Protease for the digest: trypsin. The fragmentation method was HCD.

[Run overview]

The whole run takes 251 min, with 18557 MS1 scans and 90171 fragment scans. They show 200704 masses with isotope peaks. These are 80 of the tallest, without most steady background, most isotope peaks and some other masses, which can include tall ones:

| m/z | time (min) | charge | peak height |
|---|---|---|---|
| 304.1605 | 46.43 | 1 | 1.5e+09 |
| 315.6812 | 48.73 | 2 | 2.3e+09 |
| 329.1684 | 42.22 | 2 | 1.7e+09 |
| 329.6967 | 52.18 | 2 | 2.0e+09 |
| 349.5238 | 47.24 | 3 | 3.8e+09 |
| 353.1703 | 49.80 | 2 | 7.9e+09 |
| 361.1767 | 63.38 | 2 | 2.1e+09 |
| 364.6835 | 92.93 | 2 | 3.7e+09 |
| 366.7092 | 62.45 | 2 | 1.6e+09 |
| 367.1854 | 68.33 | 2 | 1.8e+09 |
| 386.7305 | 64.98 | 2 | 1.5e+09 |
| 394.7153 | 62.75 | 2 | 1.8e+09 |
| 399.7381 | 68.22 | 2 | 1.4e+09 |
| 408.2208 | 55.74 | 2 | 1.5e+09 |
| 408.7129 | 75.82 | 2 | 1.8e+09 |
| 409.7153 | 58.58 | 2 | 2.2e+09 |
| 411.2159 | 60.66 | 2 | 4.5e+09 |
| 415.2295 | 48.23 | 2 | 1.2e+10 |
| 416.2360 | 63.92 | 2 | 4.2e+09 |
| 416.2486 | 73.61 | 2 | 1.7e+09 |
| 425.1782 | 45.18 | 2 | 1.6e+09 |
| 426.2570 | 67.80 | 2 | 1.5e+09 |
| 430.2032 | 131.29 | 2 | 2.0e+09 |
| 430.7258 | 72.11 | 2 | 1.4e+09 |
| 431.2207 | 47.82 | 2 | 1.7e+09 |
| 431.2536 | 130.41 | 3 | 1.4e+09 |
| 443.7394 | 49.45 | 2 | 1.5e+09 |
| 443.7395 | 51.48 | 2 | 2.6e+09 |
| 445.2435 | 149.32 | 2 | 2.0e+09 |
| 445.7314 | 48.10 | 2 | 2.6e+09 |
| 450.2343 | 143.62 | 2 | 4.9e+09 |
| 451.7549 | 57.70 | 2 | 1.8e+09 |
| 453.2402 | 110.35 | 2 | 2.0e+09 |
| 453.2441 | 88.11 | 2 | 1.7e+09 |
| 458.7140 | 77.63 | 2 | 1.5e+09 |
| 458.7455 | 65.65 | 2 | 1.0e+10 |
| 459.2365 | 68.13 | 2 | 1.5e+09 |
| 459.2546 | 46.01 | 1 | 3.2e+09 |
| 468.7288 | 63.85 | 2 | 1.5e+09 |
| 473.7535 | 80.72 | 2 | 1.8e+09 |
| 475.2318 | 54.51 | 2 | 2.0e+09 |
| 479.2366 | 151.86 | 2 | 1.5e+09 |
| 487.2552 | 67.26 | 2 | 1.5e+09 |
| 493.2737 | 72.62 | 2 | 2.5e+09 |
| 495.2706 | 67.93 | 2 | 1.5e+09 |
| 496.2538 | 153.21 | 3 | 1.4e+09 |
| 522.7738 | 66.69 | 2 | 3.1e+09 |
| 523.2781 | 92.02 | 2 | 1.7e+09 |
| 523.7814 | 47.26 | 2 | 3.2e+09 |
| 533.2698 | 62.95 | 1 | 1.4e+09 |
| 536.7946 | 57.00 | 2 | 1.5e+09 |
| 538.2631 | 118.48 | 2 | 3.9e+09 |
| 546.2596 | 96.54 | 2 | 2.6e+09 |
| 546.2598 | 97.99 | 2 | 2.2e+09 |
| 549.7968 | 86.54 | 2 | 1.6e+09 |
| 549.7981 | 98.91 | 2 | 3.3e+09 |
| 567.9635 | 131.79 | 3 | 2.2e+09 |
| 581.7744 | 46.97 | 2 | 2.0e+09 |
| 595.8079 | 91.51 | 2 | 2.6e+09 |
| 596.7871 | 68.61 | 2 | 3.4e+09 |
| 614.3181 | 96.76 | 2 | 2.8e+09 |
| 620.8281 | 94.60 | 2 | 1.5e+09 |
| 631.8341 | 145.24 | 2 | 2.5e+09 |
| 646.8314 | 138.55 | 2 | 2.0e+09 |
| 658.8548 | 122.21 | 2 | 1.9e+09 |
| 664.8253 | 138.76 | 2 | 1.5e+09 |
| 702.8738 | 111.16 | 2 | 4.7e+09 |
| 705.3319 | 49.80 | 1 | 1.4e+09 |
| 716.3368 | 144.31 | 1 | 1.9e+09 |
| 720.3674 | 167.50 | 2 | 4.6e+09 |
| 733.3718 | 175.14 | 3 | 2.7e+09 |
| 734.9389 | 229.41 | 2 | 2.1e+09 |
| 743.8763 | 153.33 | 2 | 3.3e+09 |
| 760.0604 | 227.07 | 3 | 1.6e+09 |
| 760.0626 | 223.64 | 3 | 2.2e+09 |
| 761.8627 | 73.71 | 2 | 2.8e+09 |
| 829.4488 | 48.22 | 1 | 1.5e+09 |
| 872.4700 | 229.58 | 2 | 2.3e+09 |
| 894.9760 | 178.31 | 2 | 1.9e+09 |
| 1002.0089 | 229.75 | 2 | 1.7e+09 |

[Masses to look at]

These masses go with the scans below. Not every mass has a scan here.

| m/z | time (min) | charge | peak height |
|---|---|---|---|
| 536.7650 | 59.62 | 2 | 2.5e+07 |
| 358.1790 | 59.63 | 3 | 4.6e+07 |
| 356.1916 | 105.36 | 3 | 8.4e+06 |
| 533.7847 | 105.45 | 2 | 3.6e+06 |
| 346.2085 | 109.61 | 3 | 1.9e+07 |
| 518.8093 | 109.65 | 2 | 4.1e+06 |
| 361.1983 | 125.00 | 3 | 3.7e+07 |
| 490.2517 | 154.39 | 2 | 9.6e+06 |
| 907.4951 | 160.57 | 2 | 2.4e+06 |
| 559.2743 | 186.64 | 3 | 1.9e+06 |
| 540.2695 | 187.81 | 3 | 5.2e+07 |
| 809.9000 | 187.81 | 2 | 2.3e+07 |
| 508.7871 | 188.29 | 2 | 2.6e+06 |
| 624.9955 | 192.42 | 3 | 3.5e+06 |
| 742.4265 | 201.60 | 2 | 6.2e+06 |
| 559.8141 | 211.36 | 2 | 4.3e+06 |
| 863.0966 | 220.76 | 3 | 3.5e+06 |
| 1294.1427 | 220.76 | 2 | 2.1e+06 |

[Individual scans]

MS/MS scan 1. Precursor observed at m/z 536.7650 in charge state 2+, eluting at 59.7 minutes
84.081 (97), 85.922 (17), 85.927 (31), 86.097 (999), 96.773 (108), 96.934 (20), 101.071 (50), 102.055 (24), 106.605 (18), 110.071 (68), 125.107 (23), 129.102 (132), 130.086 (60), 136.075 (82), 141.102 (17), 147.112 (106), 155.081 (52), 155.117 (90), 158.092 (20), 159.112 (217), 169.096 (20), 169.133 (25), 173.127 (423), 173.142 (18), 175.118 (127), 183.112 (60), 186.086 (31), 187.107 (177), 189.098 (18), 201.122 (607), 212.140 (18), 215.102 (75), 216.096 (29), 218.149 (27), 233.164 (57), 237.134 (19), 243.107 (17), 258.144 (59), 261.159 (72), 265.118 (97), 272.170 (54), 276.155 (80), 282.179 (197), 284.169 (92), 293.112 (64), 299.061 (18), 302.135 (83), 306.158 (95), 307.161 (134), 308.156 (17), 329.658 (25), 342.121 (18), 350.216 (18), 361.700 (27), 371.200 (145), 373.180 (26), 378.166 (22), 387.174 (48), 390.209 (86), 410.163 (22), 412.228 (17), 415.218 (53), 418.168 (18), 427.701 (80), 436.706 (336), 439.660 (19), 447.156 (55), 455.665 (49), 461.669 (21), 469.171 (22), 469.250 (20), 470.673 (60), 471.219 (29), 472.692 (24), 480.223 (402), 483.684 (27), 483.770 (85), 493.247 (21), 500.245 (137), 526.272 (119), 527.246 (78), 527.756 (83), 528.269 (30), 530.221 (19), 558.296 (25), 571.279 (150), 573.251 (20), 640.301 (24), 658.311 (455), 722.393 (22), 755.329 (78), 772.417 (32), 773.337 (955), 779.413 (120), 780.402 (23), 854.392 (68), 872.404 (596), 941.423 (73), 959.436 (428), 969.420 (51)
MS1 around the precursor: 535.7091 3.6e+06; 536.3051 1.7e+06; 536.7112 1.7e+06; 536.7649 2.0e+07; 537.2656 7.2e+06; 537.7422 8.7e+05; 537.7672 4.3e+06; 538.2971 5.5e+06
Rank 1: LSVDSAESHK (very high, 99%)
Labelled peaks:
immonium K-NH3: 84.081
immonium L/I: 86.097
immonium E: 102.055
immonium H: 110.071
y1-H2O: 129.102
y1-NH3: 130.086
y1: 147.112
SV-CO internal: 159.112
SV-H2O internal: 169.096
a2: 173.127
b2-H2O: 183.112
SV internal: 187.107
b2: 201.122
VD internal: 215.102
b3-H2O: 282.179
y2: 284.169
SVD internal: 302.135
y6 2+: 329.658
y3: 371.200
y7-H2O 2+: 378.166
y7 2+: 387.174
b4: 415.218
y8-H2O 2+: 427.701
y8 2+: 436.706
y9-H2O 2+: 471.219
y9 2+: 480.223
y4: 500.245
precursor-H2O 2+: 527.756
y5: 571.279
y6-H2O: 640.301
y6: 658.311
y7-H2O: 755.329
y7: 773.337
y8-H2O: 854.392
y8: 872.404
y9-H2O: 941.423
y9: 959.436

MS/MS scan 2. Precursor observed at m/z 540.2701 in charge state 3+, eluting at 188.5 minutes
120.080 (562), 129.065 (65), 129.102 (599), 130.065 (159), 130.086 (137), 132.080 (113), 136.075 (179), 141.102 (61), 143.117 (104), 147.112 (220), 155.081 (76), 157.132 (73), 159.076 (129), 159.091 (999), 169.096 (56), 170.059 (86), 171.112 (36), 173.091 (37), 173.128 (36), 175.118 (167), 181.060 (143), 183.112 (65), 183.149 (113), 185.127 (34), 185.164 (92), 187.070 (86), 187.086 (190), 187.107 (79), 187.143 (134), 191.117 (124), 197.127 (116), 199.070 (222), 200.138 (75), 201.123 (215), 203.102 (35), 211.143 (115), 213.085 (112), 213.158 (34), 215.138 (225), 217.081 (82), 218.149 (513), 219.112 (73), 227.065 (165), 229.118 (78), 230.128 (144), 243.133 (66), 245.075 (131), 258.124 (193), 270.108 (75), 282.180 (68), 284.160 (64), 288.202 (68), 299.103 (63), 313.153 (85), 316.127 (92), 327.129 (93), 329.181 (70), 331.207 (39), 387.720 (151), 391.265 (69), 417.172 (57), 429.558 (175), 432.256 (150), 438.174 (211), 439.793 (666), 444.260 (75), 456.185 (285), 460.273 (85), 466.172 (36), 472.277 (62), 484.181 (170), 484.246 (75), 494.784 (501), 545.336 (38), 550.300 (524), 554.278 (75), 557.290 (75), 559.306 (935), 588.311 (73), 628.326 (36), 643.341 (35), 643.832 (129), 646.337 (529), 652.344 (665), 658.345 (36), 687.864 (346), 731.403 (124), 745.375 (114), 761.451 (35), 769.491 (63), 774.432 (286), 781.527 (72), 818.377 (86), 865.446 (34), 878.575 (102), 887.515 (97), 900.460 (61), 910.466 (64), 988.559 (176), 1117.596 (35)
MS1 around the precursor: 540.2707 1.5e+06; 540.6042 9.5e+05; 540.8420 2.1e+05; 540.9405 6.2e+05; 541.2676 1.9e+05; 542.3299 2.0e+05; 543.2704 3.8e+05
Rank 1: EDAWETLKGELEAK (very high, 99%)
Labelled peaks:
y1-H2O: 129.102
y1-NH3: 130.086
y1: 147.112
DA-CO internal: 159.076
immonium W: 159.091
DA internal: 187.070
TL-CO internal: 187.143
TL-H2O internal: 197.127
y2-H2O: 200.138
y2-NH3: 201.123
TL internal: 215.138
a2: 217.081
y2: 218.149
b2-H2O: 227.065
AW-CO internal: 230.128
EL internal: 243.133
b2: 245.075
AW internal: 258.124
WE internal: 316.127
y3-H2O: 329.181
y7 2+: 387.720
WET internal: 417.172
y8 2+: 444.260
y4: 460.273
ETLK internal: 472.277
b4-H2O: 484.181
y9 2+: 494.784
y10-H2O 2+: 550.300
y10 2+: 559.306
y6-H2O: 628.326
y11-H2O 2+: 643.341
y11-NH3 2+: 643.832
y6: 646.337
y11 2+: 652.344
y12 2+: 687.864
y13 2+: 745.375
y7: 774.432
y8: 887.515
y9: 988.559
y10: 1117.596

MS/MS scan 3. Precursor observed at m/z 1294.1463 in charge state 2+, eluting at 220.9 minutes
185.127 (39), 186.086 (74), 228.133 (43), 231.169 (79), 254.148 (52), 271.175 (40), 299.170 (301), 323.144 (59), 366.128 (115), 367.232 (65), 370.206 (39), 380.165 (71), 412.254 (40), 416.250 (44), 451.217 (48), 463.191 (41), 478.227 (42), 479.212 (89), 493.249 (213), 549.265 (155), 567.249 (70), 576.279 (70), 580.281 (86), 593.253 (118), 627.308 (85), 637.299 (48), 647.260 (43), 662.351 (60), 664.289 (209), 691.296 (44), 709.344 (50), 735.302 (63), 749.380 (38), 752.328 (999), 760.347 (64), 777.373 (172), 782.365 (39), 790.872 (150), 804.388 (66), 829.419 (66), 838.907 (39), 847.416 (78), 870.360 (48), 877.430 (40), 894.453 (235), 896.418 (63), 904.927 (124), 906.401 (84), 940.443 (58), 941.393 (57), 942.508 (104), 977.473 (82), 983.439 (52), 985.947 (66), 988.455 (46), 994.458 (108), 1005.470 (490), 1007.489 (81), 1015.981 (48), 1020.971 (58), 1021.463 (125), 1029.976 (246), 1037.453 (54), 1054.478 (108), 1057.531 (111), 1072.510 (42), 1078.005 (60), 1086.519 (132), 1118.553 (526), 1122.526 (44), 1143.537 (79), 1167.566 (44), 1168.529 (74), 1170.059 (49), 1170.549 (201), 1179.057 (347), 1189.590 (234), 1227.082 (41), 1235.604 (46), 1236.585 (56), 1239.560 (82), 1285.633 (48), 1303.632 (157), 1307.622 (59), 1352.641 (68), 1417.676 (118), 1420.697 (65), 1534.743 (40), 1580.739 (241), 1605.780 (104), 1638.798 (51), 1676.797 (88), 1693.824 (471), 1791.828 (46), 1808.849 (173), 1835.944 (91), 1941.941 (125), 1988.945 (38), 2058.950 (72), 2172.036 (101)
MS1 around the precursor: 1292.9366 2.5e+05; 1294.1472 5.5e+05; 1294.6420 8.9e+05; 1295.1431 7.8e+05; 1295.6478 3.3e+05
Rank 1: ANHGISGDPGVIANNYIDYAIN(+0.98)ALI with an M+1 precursor (low, 50%); alternatively ANHGISGDPGVIANNYIDYAINALI with an M+2 precursor (low, 40%)
Either deamidation, or the instrument picked a heavier isotope.
Labelled peaks under the best match:
IA internal: 185.127
b2: 186.086
PGV internal: 254.148
IAN internal: 299.170
b3: 323.144
PGVI internal: 367.232
b4: 380.165
ANNY internal: 463.191
b5: 493.249
b6: 580.281
b7: 637.299
b15 2+: 709.344
b8-NH3: 735.302
b8: 752.328
b16-NH3 2+: 782.365
b16 2+: 790.872
b17-NH3 2+: 838.907
b17 2+: 847.416
b18-NH3 2+: 896.418
b18 2+: 904.927
b10: 906.401
a11: 977.473
b11: 1005.470
b12: 1118.553
b13: 1189.590
b14-H2O: 1285.633
b14: 1303.632
b15: 1417.676
b16: 1580.739
b17-NH3: 1676.797
b17: 1693.824
b18-NH3: 1791.828
b18: 1808.849

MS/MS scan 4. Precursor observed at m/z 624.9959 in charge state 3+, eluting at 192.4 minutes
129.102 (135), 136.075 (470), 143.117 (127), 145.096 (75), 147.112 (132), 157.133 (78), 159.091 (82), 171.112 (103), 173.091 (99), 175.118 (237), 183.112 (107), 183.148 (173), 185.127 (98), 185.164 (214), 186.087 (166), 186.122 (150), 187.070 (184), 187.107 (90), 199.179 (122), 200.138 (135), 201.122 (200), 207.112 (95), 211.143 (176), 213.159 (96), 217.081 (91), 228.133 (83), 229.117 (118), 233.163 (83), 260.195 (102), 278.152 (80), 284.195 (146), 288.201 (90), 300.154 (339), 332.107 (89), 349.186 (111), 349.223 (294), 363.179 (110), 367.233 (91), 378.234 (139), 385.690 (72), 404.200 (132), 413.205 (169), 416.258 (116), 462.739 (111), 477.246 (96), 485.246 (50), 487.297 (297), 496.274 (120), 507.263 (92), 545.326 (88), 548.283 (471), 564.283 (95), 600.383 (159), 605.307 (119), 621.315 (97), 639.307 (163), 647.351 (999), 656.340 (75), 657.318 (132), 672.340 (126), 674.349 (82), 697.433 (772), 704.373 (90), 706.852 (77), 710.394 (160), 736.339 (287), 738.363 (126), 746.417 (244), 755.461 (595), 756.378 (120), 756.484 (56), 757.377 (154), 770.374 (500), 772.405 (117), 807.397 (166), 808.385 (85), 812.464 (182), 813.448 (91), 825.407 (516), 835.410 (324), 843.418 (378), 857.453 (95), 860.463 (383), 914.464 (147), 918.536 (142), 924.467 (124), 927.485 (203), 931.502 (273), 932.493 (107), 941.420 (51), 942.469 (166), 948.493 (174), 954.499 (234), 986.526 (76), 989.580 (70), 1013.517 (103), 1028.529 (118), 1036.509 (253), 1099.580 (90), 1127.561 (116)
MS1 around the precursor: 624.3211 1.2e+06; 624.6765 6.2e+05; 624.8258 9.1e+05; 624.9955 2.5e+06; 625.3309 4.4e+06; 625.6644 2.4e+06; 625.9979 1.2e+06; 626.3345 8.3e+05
Rank 1: ENGKLDVSVANVVAQAMK (very high, 99%)
Labelled peaks:
y1-H2O: 129.102
y1: 147.112
y2: 278.152
y3: 349.186
b8-H2O 2+: 413.205
b9-H2O 2+: 462.739
y4: 477.246
b10 2+: 507.263
y5: 548.283
b11 2+: 564.283
b12-NH3 2+: 605.307
b6-H2O: 639.307
y6: 647.351
b6: 657.318
b7-H2O: 738.363
y7: 746.417
b7: 756.378
b8-H2O: 825.407
b8: 843.418
y8: 860.463
y9-NH3: 914.464
b9-H2O: 924.467
y9: 931.502
b9: 942.469
b10: 1013.517
y11-H2O: 1099.580
b11: 1127.561

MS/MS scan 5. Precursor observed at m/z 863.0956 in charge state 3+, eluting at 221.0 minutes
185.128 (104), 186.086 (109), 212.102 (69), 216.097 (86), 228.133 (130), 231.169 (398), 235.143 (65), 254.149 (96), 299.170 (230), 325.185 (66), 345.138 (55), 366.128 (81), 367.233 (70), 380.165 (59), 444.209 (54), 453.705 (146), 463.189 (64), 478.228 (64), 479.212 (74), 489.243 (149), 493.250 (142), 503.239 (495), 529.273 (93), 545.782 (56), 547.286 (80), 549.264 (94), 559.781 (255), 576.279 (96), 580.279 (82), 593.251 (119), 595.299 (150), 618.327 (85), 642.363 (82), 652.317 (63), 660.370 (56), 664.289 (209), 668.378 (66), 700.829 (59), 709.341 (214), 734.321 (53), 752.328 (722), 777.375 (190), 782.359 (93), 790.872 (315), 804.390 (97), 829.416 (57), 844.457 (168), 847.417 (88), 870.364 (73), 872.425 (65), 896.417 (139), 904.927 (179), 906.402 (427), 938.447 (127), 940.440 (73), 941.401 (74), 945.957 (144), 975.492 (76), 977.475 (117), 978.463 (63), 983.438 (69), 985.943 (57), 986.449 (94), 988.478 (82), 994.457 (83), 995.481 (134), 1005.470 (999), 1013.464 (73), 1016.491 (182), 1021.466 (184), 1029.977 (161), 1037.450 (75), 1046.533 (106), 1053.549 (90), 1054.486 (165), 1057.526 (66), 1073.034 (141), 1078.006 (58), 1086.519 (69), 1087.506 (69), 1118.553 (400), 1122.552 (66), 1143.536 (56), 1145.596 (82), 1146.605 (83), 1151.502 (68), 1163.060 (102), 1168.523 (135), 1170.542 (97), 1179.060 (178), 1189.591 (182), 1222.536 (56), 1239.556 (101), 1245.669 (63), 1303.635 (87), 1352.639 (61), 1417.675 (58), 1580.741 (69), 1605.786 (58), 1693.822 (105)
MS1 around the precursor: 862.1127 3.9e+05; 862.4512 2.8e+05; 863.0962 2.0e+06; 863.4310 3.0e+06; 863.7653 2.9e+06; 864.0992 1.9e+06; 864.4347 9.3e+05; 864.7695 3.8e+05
Rank 1: ANHGISGDPGVIANNYIDYAIN(+0.98)ALI with an M+1 precursor (high, 85%)
Labelled peaks:
IA internal: 185.128
b2: 186.086
PGV internal: 254.149
IAN internal: 299.170
PGVI internal: 367.233
b4: 380.165
b10 2+: 453.705
ANNY internal: 463.189
b5: 493.250
b11 2+: 503.239
b12 2+: 559.781
b6: 580.279
b13 2+: 595.299
b14 2+: 652.317
b15-NH3 2+: 700.829
b15 2+: 709.341
b8-H2O: 734.321
b8: 752.328
b16-NH3 2+: 782.359
b16 2+: 790.872
b17 2+: 847.417
b18-NH3 2+: 896.417
b18 2+: 904.927
b10: 906.402
a11: 977.475
b11: 1005.470
b20-NH3 2+: 1013.464
b12: 1118.553
b13: 1189.591
b14: 1303.635
b15: 1417.675
b16: 1580.741
b17: 1693.822

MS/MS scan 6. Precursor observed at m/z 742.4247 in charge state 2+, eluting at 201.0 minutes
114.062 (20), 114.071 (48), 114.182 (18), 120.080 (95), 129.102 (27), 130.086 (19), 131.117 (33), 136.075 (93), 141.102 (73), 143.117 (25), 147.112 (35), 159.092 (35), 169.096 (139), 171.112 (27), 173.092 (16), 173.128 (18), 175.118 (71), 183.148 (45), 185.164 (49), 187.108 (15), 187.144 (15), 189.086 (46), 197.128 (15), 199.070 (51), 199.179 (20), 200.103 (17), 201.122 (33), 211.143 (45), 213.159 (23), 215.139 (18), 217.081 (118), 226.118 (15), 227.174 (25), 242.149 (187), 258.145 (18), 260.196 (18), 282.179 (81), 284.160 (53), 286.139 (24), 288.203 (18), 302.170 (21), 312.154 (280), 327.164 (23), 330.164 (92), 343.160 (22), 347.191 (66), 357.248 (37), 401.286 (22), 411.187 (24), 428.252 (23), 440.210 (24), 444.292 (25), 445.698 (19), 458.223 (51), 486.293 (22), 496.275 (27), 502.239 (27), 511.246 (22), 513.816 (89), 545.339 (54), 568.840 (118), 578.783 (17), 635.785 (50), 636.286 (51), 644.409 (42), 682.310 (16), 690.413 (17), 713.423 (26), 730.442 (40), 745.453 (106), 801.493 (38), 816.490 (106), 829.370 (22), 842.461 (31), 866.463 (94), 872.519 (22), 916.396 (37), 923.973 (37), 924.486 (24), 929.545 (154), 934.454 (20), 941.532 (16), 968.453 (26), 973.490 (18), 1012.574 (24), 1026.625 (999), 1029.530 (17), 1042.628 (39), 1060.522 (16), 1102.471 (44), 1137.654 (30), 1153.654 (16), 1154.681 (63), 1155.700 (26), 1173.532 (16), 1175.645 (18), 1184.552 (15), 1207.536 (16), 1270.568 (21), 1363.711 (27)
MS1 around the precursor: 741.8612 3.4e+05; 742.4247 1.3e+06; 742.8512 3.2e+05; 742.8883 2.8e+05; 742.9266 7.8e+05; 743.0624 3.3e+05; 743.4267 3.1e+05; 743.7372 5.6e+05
Rank 1: DTLQPLATVSGLVR(+14.02) (low, 40%)
Labelled peaks:
GL-CO internal: 143.117
VS-H2O internal: 169.096
GL internal: 171.112
AT internal: 173.092
TV-CO internal: 173.128
PL-CO internal: 183.148
LV-CO internal: 185.164
VS internal: 187.108
TL-CO internal: 187.144
a2: 189.086
TL-H2O internal: 197.128
b2-H2O: 199.070
TV internal: 201.122
PL internal: 211.143
LV internal: 213.159
TL internal: 215.139
b2: 217.081
QP internal: 226.118
LQ internal: 242.149
SGL internal: 258.145
PLA internal: 282.179
y2: 288.203
a3: 302.170
b3-H2O: 312.154
b3: 330.164
y3: 401.286
b4-H2O: 440.210
b4: 458.223
y10 2+: 513.816
y5: 545.339
y11-H2O 2+: 568.840
y6: 644.409
y7: 745.453
y8: 816.490
y10: 1026.625
y11-NH3: 1137.654
y11: 1154.681

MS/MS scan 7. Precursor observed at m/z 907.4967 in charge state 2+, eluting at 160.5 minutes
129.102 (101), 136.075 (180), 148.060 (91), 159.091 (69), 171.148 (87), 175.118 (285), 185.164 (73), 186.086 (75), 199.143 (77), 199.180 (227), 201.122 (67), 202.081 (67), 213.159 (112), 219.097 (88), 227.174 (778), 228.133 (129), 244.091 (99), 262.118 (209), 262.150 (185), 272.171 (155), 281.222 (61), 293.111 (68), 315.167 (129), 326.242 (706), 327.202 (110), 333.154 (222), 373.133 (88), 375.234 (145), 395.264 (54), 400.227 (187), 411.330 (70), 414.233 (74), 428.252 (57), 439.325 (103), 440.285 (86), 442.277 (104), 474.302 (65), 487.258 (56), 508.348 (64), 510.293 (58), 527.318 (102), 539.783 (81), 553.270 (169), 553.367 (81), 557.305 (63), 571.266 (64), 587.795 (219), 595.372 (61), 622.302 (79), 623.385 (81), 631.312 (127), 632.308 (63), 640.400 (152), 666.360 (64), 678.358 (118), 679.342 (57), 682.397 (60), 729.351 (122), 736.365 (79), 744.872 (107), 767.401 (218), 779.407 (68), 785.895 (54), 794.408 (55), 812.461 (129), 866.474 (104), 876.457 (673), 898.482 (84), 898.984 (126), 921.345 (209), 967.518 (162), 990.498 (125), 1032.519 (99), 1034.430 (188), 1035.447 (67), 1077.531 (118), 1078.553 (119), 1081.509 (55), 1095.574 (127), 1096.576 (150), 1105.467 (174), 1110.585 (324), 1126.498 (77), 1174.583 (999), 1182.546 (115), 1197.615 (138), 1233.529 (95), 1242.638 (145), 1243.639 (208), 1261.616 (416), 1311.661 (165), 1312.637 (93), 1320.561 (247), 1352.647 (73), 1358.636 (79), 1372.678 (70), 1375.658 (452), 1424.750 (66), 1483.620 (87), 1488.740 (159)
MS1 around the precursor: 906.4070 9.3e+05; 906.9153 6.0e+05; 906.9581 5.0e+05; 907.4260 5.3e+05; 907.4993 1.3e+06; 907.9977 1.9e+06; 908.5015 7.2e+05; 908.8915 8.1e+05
Rank 1: LLVLNSPSNPTGM(+15.99)VLSR (very high, 99%)
Labelled peaks:
y1: 175.118
LV-CO internal: 185.164
a2: 199.180
LS internal: 201.122
NS internal: 202.081
LV internal: 213.159
b2: 227.174
LN internal: 228.133
y2: 262.150
LNS internal: 315.167
b3: 326.242
VLN internal: 327.202
y3: 375.234
a4: 411.330
VLNS internal: 414.233
b4: 439.325
LVLN internal: 440.285
y4: 474.302
b5: 553.367
y11 2+: 587.795
y12-H2O 2+: 622.302
y12 2+: 631.312
b6: 640.400
y6: 678.358
y14-NH3 2+: 736.365
y14 2+: 744.872
y7: 779.407
y15-NH3 2+: 785.895
y15 2+: 794.408
y8-CH4SO: 812.461
y8: 876.457
precursor-H2O 2+: 898.482
precursor-NH3 2+: 898.984
y9: 990.498
y10: 1077.531
y11-CH4SO: 1110.585
y11: 1174.583
y12-CH4SO: 1197.615
y12: 1261.616
y13-CH4SO: 1311.661
y13-NH3: 1358.636
y13: 1375.658
y14-CH4SO: 1424.750
y14: 1488.740

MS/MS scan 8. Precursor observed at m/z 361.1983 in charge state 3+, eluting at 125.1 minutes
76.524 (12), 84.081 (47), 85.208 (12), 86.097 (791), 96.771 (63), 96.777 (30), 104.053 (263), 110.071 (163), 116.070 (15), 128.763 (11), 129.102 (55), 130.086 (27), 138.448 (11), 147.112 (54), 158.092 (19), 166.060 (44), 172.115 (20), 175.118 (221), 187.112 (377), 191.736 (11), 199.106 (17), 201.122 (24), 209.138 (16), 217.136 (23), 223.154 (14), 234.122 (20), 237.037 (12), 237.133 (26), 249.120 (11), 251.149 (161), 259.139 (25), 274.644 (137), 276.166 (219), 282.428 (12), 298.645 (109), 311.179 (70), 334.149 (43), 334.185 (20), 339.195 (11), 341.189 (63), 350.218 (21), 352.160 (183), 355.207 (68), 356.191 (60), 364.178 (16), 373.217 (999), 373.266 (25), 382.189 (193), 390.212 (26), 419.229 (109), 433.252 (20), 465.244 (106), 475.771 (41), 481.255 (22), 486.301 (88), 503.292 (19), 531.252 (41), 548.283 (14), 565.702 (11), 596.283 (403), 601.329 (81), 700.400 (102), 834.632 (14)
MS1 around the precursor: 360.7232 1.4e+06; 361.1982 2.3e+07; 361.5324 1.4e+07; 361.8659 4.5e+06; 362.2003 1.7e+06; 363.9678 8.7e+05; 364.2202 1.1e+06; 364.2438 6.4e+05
Rank 1: unassigned

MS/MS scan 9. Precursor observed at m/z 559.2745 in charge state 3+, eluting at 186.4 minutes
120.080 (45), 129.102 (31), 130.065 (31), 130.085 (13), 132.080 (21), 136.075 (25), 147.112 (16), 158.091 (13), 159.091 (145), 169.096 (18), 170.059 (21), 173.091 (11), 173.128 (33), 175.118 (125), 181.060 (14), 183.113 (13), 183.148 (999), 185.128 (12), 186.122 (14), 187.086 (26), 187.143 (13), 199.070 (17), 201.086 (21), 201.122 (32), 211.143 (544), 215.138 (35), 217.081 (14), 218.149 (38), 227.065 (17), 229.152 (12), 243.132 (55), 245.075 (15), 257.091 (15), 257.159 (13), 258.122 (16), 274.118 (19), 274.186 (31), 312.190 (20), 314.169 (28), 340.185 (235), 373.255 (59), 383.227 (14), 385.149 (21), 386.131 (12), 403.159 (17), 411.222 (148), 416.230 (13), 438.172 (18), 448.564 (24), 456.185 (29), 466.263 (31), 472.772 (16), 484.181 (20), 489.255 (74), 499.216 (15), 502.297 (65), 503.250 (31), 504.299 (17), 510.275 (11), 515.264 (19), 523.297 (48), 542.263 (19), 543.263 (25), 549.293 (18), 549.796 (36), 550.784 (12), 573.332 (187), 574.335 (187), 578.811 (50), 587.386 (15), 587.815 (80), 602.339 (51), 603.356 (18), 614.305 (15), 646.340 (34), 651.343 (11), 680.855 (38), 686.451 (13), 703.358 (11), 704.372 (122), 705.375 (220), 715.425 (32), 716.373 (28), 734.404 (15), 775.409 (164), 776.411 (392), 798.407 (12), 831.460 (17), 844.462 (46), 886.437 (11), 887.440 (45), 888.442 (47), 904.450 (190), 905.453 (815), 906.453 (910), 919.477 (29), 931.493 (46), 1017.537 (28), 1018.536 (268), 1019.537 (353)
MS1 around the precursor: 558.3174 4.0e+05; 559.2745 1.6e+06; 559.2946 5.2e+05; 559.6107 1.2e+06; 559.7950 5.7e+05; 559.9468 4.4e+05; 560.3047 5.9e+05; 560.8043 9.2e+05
Rank 1: EDAWETLKGE(+57.02)LEAK (very low, 15%); alternatively EDAWETLKGELE(+57.02)AK (very low, 15%); alternatively EDAWETLK(+57.02)GELEAK (very low, 10%)
The peaks do not settle the modification site.
Labelled peaks under the best match:
y1-H2O: 129.102
y1-NH3: 130.085
y1: 147.112
immonium W: 159.091
y2-NH3: 201.122
a2: 217.081
y2: 218.149
b2-H2O: 227.065
b2: 245.075
y7 2+: 416.230
y8 2+: 472.772
b4-H2O: 484.181
y9 2+: 523.297
y10-H2O 2+: 578.811
y10 2+: 587.815
y5: 646.340
y11 2+: 680.855
y6: 703.358
y12 2+: 716.373
y7: 831.460

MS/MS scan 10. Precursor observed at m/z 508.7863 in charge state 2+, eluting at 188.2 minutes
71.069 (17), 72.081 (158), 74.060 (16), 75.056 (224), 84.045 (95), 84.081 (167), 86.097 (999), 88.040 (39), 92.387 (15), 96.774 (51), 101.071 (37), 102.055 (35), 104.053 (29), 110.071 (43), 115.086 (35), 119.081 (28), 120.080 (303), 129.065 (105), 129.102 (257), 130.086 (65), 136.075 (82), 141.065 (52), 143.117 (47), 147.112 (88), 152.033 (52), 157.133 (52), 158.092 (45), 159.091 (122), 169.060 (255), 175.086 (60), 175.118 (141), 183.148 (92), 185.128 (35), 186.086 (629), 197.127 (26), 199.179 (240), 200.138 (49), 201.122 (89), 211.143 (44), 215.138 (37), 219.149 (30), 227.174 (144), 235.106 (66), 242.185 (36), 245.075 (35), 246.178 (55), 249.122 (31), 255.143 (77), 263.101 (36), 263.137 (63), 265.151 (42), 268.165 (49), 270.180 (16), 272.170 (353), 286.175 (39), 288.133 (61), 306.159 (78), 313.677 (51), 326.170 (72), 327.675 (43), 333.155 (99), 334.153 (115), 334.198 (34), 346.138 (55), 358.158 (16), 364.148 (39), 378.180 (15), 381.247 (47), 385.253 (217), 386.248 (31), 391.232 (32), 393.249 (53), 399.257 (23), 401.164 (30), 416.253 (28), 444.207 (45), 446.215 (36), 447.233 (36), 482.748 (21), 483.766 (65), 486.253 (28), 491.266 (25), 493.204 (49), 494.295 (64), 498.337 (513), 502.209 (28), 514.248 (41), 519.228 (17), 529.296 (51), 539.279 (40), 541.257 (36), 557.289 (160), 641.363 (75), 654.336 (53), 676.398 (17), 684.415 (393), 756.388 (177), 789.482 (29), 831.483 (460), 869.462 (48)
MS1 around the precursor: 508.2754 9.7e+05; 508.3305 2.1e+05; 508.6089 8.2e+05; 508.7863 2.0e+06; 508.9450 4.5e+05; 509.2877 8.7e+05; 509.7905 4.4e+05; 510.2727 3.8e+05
Rank 1: GQFWLIPR (very high, 99%)
Labelled peaks:
immonium Q-NH3: 84.045
immonium L/I: 86.097
immonium Q: 101.071
immonium F: 120.080
a2: 158.092
immonium W: 159.091
b2-NH3: 169.060
y1: 175.118
IP-CO internal: 183.148
b2: 186.086
LI-CO internal: 199.179
IP internal: 211.143
LI internal: 227.174
y2-NH3: 255.143
y2: 272.170
FW-CO internal: 306.159
b3: 333.155
FW internal: 334.153
y5-NH3 2+: 334.198
y3: 385.253
FWL internal: 447.233
y4: 498.337
b4-NH3: 502.209
b4: 519.228
y5: 684.415
y6: 831.483

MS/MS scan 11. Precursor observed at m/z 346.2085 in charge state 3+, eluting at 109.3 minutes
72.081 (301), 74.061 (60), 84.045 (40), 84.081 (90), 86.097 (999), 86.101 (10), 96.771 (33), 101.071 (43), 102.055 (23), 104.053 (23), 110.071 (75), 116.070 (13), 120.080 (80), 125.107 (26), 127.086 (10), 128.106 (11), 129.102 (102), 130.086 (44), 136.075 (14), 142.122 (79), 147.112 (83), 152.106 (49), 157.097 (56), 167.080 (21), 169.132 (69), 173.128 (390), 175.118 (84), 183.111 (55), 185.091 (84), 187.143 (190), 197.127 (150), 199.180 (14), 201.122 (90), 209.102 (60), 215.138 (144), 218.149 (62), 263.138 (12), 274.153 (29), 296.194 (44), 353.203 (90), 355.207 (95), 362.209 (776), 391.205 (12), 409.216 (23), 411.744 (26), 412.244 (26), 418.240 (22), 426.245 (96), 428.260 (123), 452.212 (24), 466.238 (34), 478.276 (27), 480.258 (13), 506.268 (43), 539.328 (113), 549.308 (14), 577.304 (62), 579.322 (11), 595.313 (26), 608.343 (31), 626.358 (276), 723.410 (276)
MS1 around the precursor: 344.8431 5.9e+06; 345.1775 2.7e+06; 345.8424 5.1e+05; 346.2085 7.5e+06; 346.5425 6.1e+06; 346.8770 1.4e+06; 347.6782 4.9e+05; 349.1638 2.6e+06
Rank 1: LTVPSLAHAK (very high, 99%)
Labelled peaks:
immonium V: 72.081
y1 2+: 74.061
immonium K-NH3: 84.081
immonium L/I: 86.097
immonium H: 110.071
y1-H2O: 129.102
y1-NH3: 130.086
y1: 147.112
PS-CO internal: 157.097
PS-H2O internal: 167.080
PS internal: 185.091
a2: 187.143
b2-H2O: 197.127
y2-NH3: 201.122
AH internal: 209.102
b2: 215.138
y2: 218.149
b3-H2O: 296.194
y7-H2O 2+: 353.203
y3: 355.207
y7 2+: 362.209
y4-NH3: 409.216
y8 2+: 411.744
y8 2+ iso1: 412.244
y4: 426.245
PSLAH internal: 506.268
y5: 539.328
PSLAHA internal: 577.304
y6-H2O: 608.343
y6: 626.358
y7: 723.410

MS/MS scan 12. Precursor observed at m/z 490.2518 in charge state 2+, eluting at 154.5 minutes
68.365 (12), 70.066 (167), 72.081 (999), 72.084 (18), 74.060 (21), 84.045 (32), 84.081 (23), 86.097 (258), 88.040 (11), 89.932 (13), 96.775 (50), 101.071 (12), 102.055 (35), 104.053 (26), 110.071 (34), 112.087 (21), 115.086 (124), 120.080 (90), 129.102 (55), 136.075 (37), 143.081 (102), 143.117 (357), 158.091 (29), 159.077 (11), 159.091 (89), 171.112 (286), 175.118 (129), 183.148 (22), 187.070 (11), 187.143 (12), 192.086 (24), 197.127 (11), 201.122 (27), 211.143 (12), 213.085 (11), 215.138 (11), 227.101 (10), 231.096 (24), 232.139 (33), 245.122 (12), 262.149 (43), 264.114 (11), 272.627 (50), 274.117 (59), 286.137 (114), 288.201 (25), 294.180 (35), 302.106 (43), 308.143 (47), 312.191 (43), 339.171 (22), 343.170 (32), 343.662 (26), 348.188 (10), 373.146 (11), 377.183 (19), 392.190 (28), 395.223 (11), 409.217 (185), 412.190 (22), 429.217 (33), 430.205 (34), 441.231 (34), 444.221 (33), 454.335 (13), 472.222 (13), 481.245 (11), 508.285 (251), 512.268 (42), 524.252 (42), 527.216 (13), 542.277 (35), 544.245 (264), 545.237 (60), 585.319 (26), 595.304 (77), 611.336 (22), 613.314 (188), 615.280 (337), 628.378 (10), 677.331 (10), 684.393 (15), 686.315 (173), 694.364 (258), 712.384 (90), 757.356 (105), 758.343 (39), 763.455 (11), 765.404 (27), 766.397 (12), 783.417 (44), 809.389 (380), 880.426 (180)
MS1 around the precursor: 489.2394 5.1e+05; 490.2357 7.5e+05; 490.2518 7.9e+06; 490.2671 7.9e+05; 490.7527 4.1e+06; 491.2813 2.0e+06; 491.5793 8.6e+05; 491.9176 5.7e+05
Rank 1: VADWVFSR (very high, 99%)
Labelled peaks:
immonium V: 72.081
immonium D: 88.040
immonium R-NH3: 112.087
immonium F: 120.080
a2: 143.117
y1-NH3: 158.091
AD-CO internal: 159.077
immonium W: 159.091
b2: 171.112
y1: 175.118
AD internal: 187.070
y2-NH3: 245.122
y2: 262.149
b3: 286.137
y5-NH3 2+: 339.171
ADW internal: 373.146
y3-NH3: 392.190
y3: 409.217
precursor-H2O 2+: 481.245
y4: 508.285
y5-NH3: 677.331
y5: 694.364
y6: 809.389
y7: 880.426

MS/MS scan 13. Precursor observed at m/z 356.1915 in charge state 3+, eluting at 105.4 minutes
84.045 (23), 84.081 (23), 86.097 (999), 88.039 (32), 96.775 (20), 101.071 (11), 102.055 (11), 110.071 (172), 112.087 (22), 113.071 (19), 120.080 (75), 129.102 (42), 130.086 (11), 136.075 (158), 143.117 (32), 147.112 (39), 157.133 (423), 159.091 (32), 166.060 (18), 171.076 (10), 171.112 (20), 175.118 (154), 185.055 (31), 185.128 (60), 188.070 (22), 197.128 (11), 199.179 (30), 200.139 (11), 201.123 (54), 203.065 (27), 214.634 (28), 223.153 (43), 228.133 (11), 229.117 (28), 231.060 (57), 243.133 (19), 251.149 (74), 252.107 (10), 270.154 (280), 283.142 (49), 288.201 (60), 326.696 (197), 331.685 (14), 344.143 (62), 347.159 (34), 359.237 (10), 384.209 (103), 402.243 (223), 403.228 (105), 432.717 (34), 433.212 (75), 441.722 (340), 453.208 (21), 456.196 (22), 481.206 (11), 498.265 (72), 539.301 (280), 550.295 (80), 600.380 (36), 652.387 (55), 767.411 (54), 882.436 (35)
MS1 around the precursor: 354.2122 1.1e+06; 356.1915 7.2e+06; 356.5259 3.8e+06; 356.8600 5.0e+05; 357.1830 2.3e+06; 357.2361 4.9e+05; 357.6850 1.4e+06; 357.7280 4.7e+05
Rank 1: ALDDLHNLR (very high, 99%)
Labelled peaks:
immonium L/I: 86.097
immonium D: 88.039
immonium H: 110.071
immonium R-NH3: 112.087
a2: 157.133
y1: 175.118
b2: 185.128
NL-CO internal: 200.139
LD-CO internal: 201.123
DD-CO internal: 203.065
LH-CO internal: 223.153
NL internal: 228.133
LD internal: 229.117
DD internal: 231.060
LH internal: 251.149
HN internal: 252.107
y4 2+: 270.154
y2: 288.201
y5 2+: 326.696
LDD internal: 344.143
y6 2+: 384.209
y3: 402.243
y7-H2O 2+: 432.717
y7-NH3 2+: 433.212
y7 2+: 441.722
y8 2+: 498.265
y4: 539.301
y5: 652.387
y6: 767.411
y7: 882.436

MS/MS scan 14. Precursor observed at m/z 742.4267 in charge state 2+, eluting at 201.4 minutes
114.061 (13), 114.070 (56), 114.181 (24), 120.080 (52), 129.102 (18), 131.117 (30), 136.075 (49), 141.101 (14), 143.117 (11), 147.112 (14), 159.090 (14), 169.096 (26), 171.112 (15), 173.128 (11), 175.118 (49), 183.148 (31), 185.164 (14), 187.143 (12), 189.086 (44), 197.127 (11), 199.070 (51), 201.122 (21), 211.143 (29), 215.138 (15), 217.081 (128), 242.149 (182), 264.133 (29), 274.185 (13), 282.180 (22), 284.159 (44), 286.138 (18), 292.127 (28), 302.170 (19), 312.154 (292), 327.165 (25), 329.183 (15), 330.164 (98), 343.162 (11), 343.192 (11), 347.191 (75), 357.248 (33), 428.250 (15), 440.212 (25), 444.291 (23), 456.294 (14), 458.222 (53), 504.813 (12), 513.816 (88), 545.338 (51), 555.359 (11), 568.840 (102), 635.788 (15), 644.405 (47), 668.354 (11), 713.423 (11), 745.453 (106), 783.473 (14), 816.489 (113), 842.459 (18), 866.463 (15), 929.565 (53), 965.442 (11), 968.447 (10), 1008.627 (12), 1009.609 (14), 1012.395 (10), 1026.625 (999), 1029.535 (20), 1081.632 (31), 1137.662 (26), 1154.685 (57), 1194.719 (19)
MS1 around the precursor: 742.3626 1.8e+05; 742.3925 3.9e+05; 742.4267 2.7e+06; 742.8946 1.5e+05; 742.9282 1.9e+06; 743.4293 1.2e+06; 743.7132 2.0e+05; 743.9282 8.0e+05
Rank 1: no peptide assigned

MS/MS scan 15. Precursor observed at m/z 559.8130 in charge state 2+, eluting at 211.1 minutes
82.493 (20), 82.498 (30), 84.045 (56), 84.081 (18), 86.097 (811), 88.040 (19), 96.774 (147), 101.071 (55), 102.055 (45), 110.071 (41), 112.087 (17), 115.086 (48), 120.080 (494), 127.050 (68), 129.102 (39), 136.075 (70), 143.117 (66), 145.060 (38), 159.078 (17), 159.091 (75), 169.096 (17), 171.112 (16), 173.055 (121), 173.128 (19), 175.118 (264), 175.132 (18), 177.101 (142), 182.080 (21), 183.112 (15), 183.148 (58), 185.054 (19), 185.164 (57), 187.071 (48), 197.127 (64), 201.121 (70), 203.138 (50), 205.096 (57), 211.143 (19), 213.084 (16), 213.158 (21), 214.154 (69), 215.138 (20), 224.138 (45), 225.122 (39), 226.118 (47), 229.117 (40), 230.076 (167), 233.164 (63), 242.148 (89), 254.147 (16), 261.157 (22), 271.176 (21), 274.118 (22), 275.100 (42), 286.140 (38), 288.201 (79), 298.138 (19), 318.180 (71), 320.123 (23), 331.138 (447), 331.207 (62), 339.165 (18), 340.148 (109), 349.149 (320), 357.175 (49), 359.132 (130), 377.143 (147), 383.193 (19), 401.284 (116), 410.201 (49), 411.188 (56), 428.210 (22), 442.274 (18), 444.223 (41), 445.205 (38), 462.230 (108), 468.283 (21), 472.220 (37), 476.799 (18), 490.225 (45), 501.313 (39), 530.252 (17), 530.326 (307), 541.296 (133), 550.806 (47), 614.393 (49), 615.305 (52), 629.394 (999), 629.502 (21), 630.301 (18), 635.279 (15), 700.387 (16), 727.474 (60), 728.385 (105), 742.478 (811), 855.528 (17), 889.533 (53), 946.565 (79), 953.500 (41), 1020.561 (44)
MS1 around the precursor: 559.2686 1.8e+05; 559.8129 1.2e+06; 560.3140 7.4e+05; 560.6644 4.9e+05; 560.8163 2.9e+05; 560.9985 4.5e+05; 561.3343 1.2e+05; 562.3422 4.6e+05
Rank 1: unassigned

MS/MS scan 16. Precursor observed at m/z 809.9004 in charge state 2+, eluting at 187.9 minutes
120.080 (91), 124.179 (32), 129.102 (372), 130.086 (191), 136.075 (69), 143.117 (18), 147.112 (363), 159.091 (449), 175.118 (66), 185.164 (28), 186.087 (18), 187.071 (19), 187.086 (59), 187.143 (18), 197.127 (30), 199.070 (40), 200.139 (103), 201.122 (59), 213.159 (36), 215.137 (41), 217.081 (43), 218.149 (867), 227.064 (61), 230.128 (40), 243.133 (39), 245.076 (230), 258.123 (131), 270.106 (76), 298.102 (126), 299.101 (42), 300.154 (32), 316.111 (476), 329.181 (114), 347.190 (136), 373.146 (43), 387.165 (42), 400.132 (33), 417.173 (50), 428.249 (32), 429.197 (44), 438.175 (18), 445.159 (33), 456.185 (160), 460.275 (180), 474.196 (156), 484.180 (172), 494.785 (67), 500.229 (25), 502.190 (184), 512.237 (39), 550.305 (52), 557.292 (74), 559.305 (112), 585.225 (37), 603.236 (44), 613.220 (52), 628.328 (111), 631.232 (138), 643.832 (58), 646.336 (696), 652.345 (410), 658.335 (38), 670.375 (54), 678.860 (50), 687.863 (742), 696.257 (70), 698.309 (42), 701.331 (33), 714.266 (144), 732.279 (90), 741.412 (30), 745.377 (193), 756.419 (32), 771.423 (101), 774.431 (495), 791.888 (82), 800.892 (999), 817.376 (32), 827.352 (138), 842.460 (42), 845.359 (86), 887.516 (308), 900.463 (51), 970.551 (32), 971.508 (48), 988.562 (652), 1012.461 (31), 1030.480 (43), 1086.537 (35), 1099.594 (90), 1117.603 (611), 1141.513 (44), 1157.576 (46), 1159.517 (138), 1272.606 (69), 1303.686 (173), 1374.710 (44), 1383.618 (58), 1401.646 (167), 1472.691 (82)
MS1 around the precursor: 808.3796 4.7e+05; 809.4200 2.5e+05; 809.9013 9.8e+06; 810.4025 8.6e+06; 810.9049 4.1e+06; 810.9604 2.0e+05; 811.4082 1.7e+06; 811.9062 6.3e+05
The same neutral mass as scan 2, at another charge. Shared peaks include scan 2's y8, y9, y9 2+, y10, y10 2+, y11 2+, y12 2+ and y13 2+.
Rank 1: EDAWETLKGELEAK (very high, 99%)
Labelled peaks:
y1-H2O: 129.102
y1-NH3: 130.086
y1: 147.112
immonium W: 159.091
DA internal: 187.071
TL-CO internal: 187.143
TL-H2O internal: 197.127
y2-H2O: 200.139
y2-NH3: 201.122
TL internal: 215.137
a2: 217.081
y2: 218.149
b2-H2O: 227.064
AW-CO internal: 230.128
EL internal: 243.133
b2: 245.076
AW internal: 258.123
b3-H2O: 298.102
GEL internal: 300.154
b3: 316.111
y3-H2O: 329.181
y3: 347.190
DAW internal: 373.146
AWE internal: 387.165
WET internal: 417.173
LKGE internal: 428.249
GELE internal: 429.197
y4: 460.275
a4: 474.196
b4-H2O: 484.180
y9 2+: 494.785
b4: 502.190
y10-H2O 2+: 550.305
y10 2+: 559.305
a5: 603.236
b5-H2O: 613.220
y6-H2O: 628.328
b5: 631.232
y11-NH3 2+: 643.832
y6: 646.336
y11 2+: 652.345
y12-H2O 2+: 678.860
y12 2+: 687.863
b12 2+: 701.331
b6-H2O: 714.266
b6: 732.279
y13 2+: 745.377
y7-H2O: 756.419
y7: 774.431
precursor-H2O 2+: 800.892
b7-H2O: 827.352
b7: 845.359
y8: 887.516
y9-H2O: 970.551
y9: 988.562
b9-H2O: 1012.461
b9: 1030.480
y10-H2O: 1099.594
y10: 1117.603
b10-H2O: 1141.513
b10: 1159.517
b11: 1272.606
y11: 1303.686
y12: 1374.710
b12: 1401.646
b13: 1472.691

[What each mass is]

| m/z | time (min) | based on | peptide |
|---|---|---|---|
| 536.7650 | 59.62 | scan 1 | LSVDSAESHK |
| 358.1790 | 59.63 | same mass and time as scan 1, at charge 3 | LSVDSAESHK |
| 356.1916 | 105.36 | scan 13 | ALDDLHNLR |
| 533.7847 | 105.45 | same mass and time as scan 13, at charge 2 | ALDDLHNLR |
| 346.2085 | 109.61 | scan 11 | LTVPSLAHAK |
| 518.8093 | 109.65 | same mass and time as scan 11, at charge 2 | LTVPSLAHAK |
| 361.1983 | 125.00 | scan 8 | no label |
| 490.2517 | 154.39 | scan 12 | VADWVFSR |
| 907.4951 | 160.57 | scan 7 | LLVLNSPSNPTGM(+15.99)VLSR |
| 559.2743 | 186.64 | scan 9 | EDAWETLKGE(+57.02)LEAK (only a guess) |
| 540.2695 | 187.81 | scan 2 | EDAWETLKGELEAK |
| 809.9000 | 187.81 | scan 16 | EDAWETLKGELEAK |
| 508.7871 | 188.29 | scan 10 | GQFWLIPR |
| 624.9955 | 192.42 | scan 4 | ENGKLDVSVANVVAQAMK |
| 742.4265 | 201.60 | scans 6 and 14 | DTLQPLATVSGLVR(+14.02) (only a guess) |
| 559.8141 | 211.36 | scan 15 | no label |
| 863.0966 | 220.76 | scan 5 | ANHGISGDPGVIANNYIDYAIN(+0.98)ALI with an M+1 precursor |
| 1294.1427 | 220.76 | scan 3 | ANHGISGDPGVIANNYIDYAIN(+0.98)ALI with an M+1 precursor (uncertain) |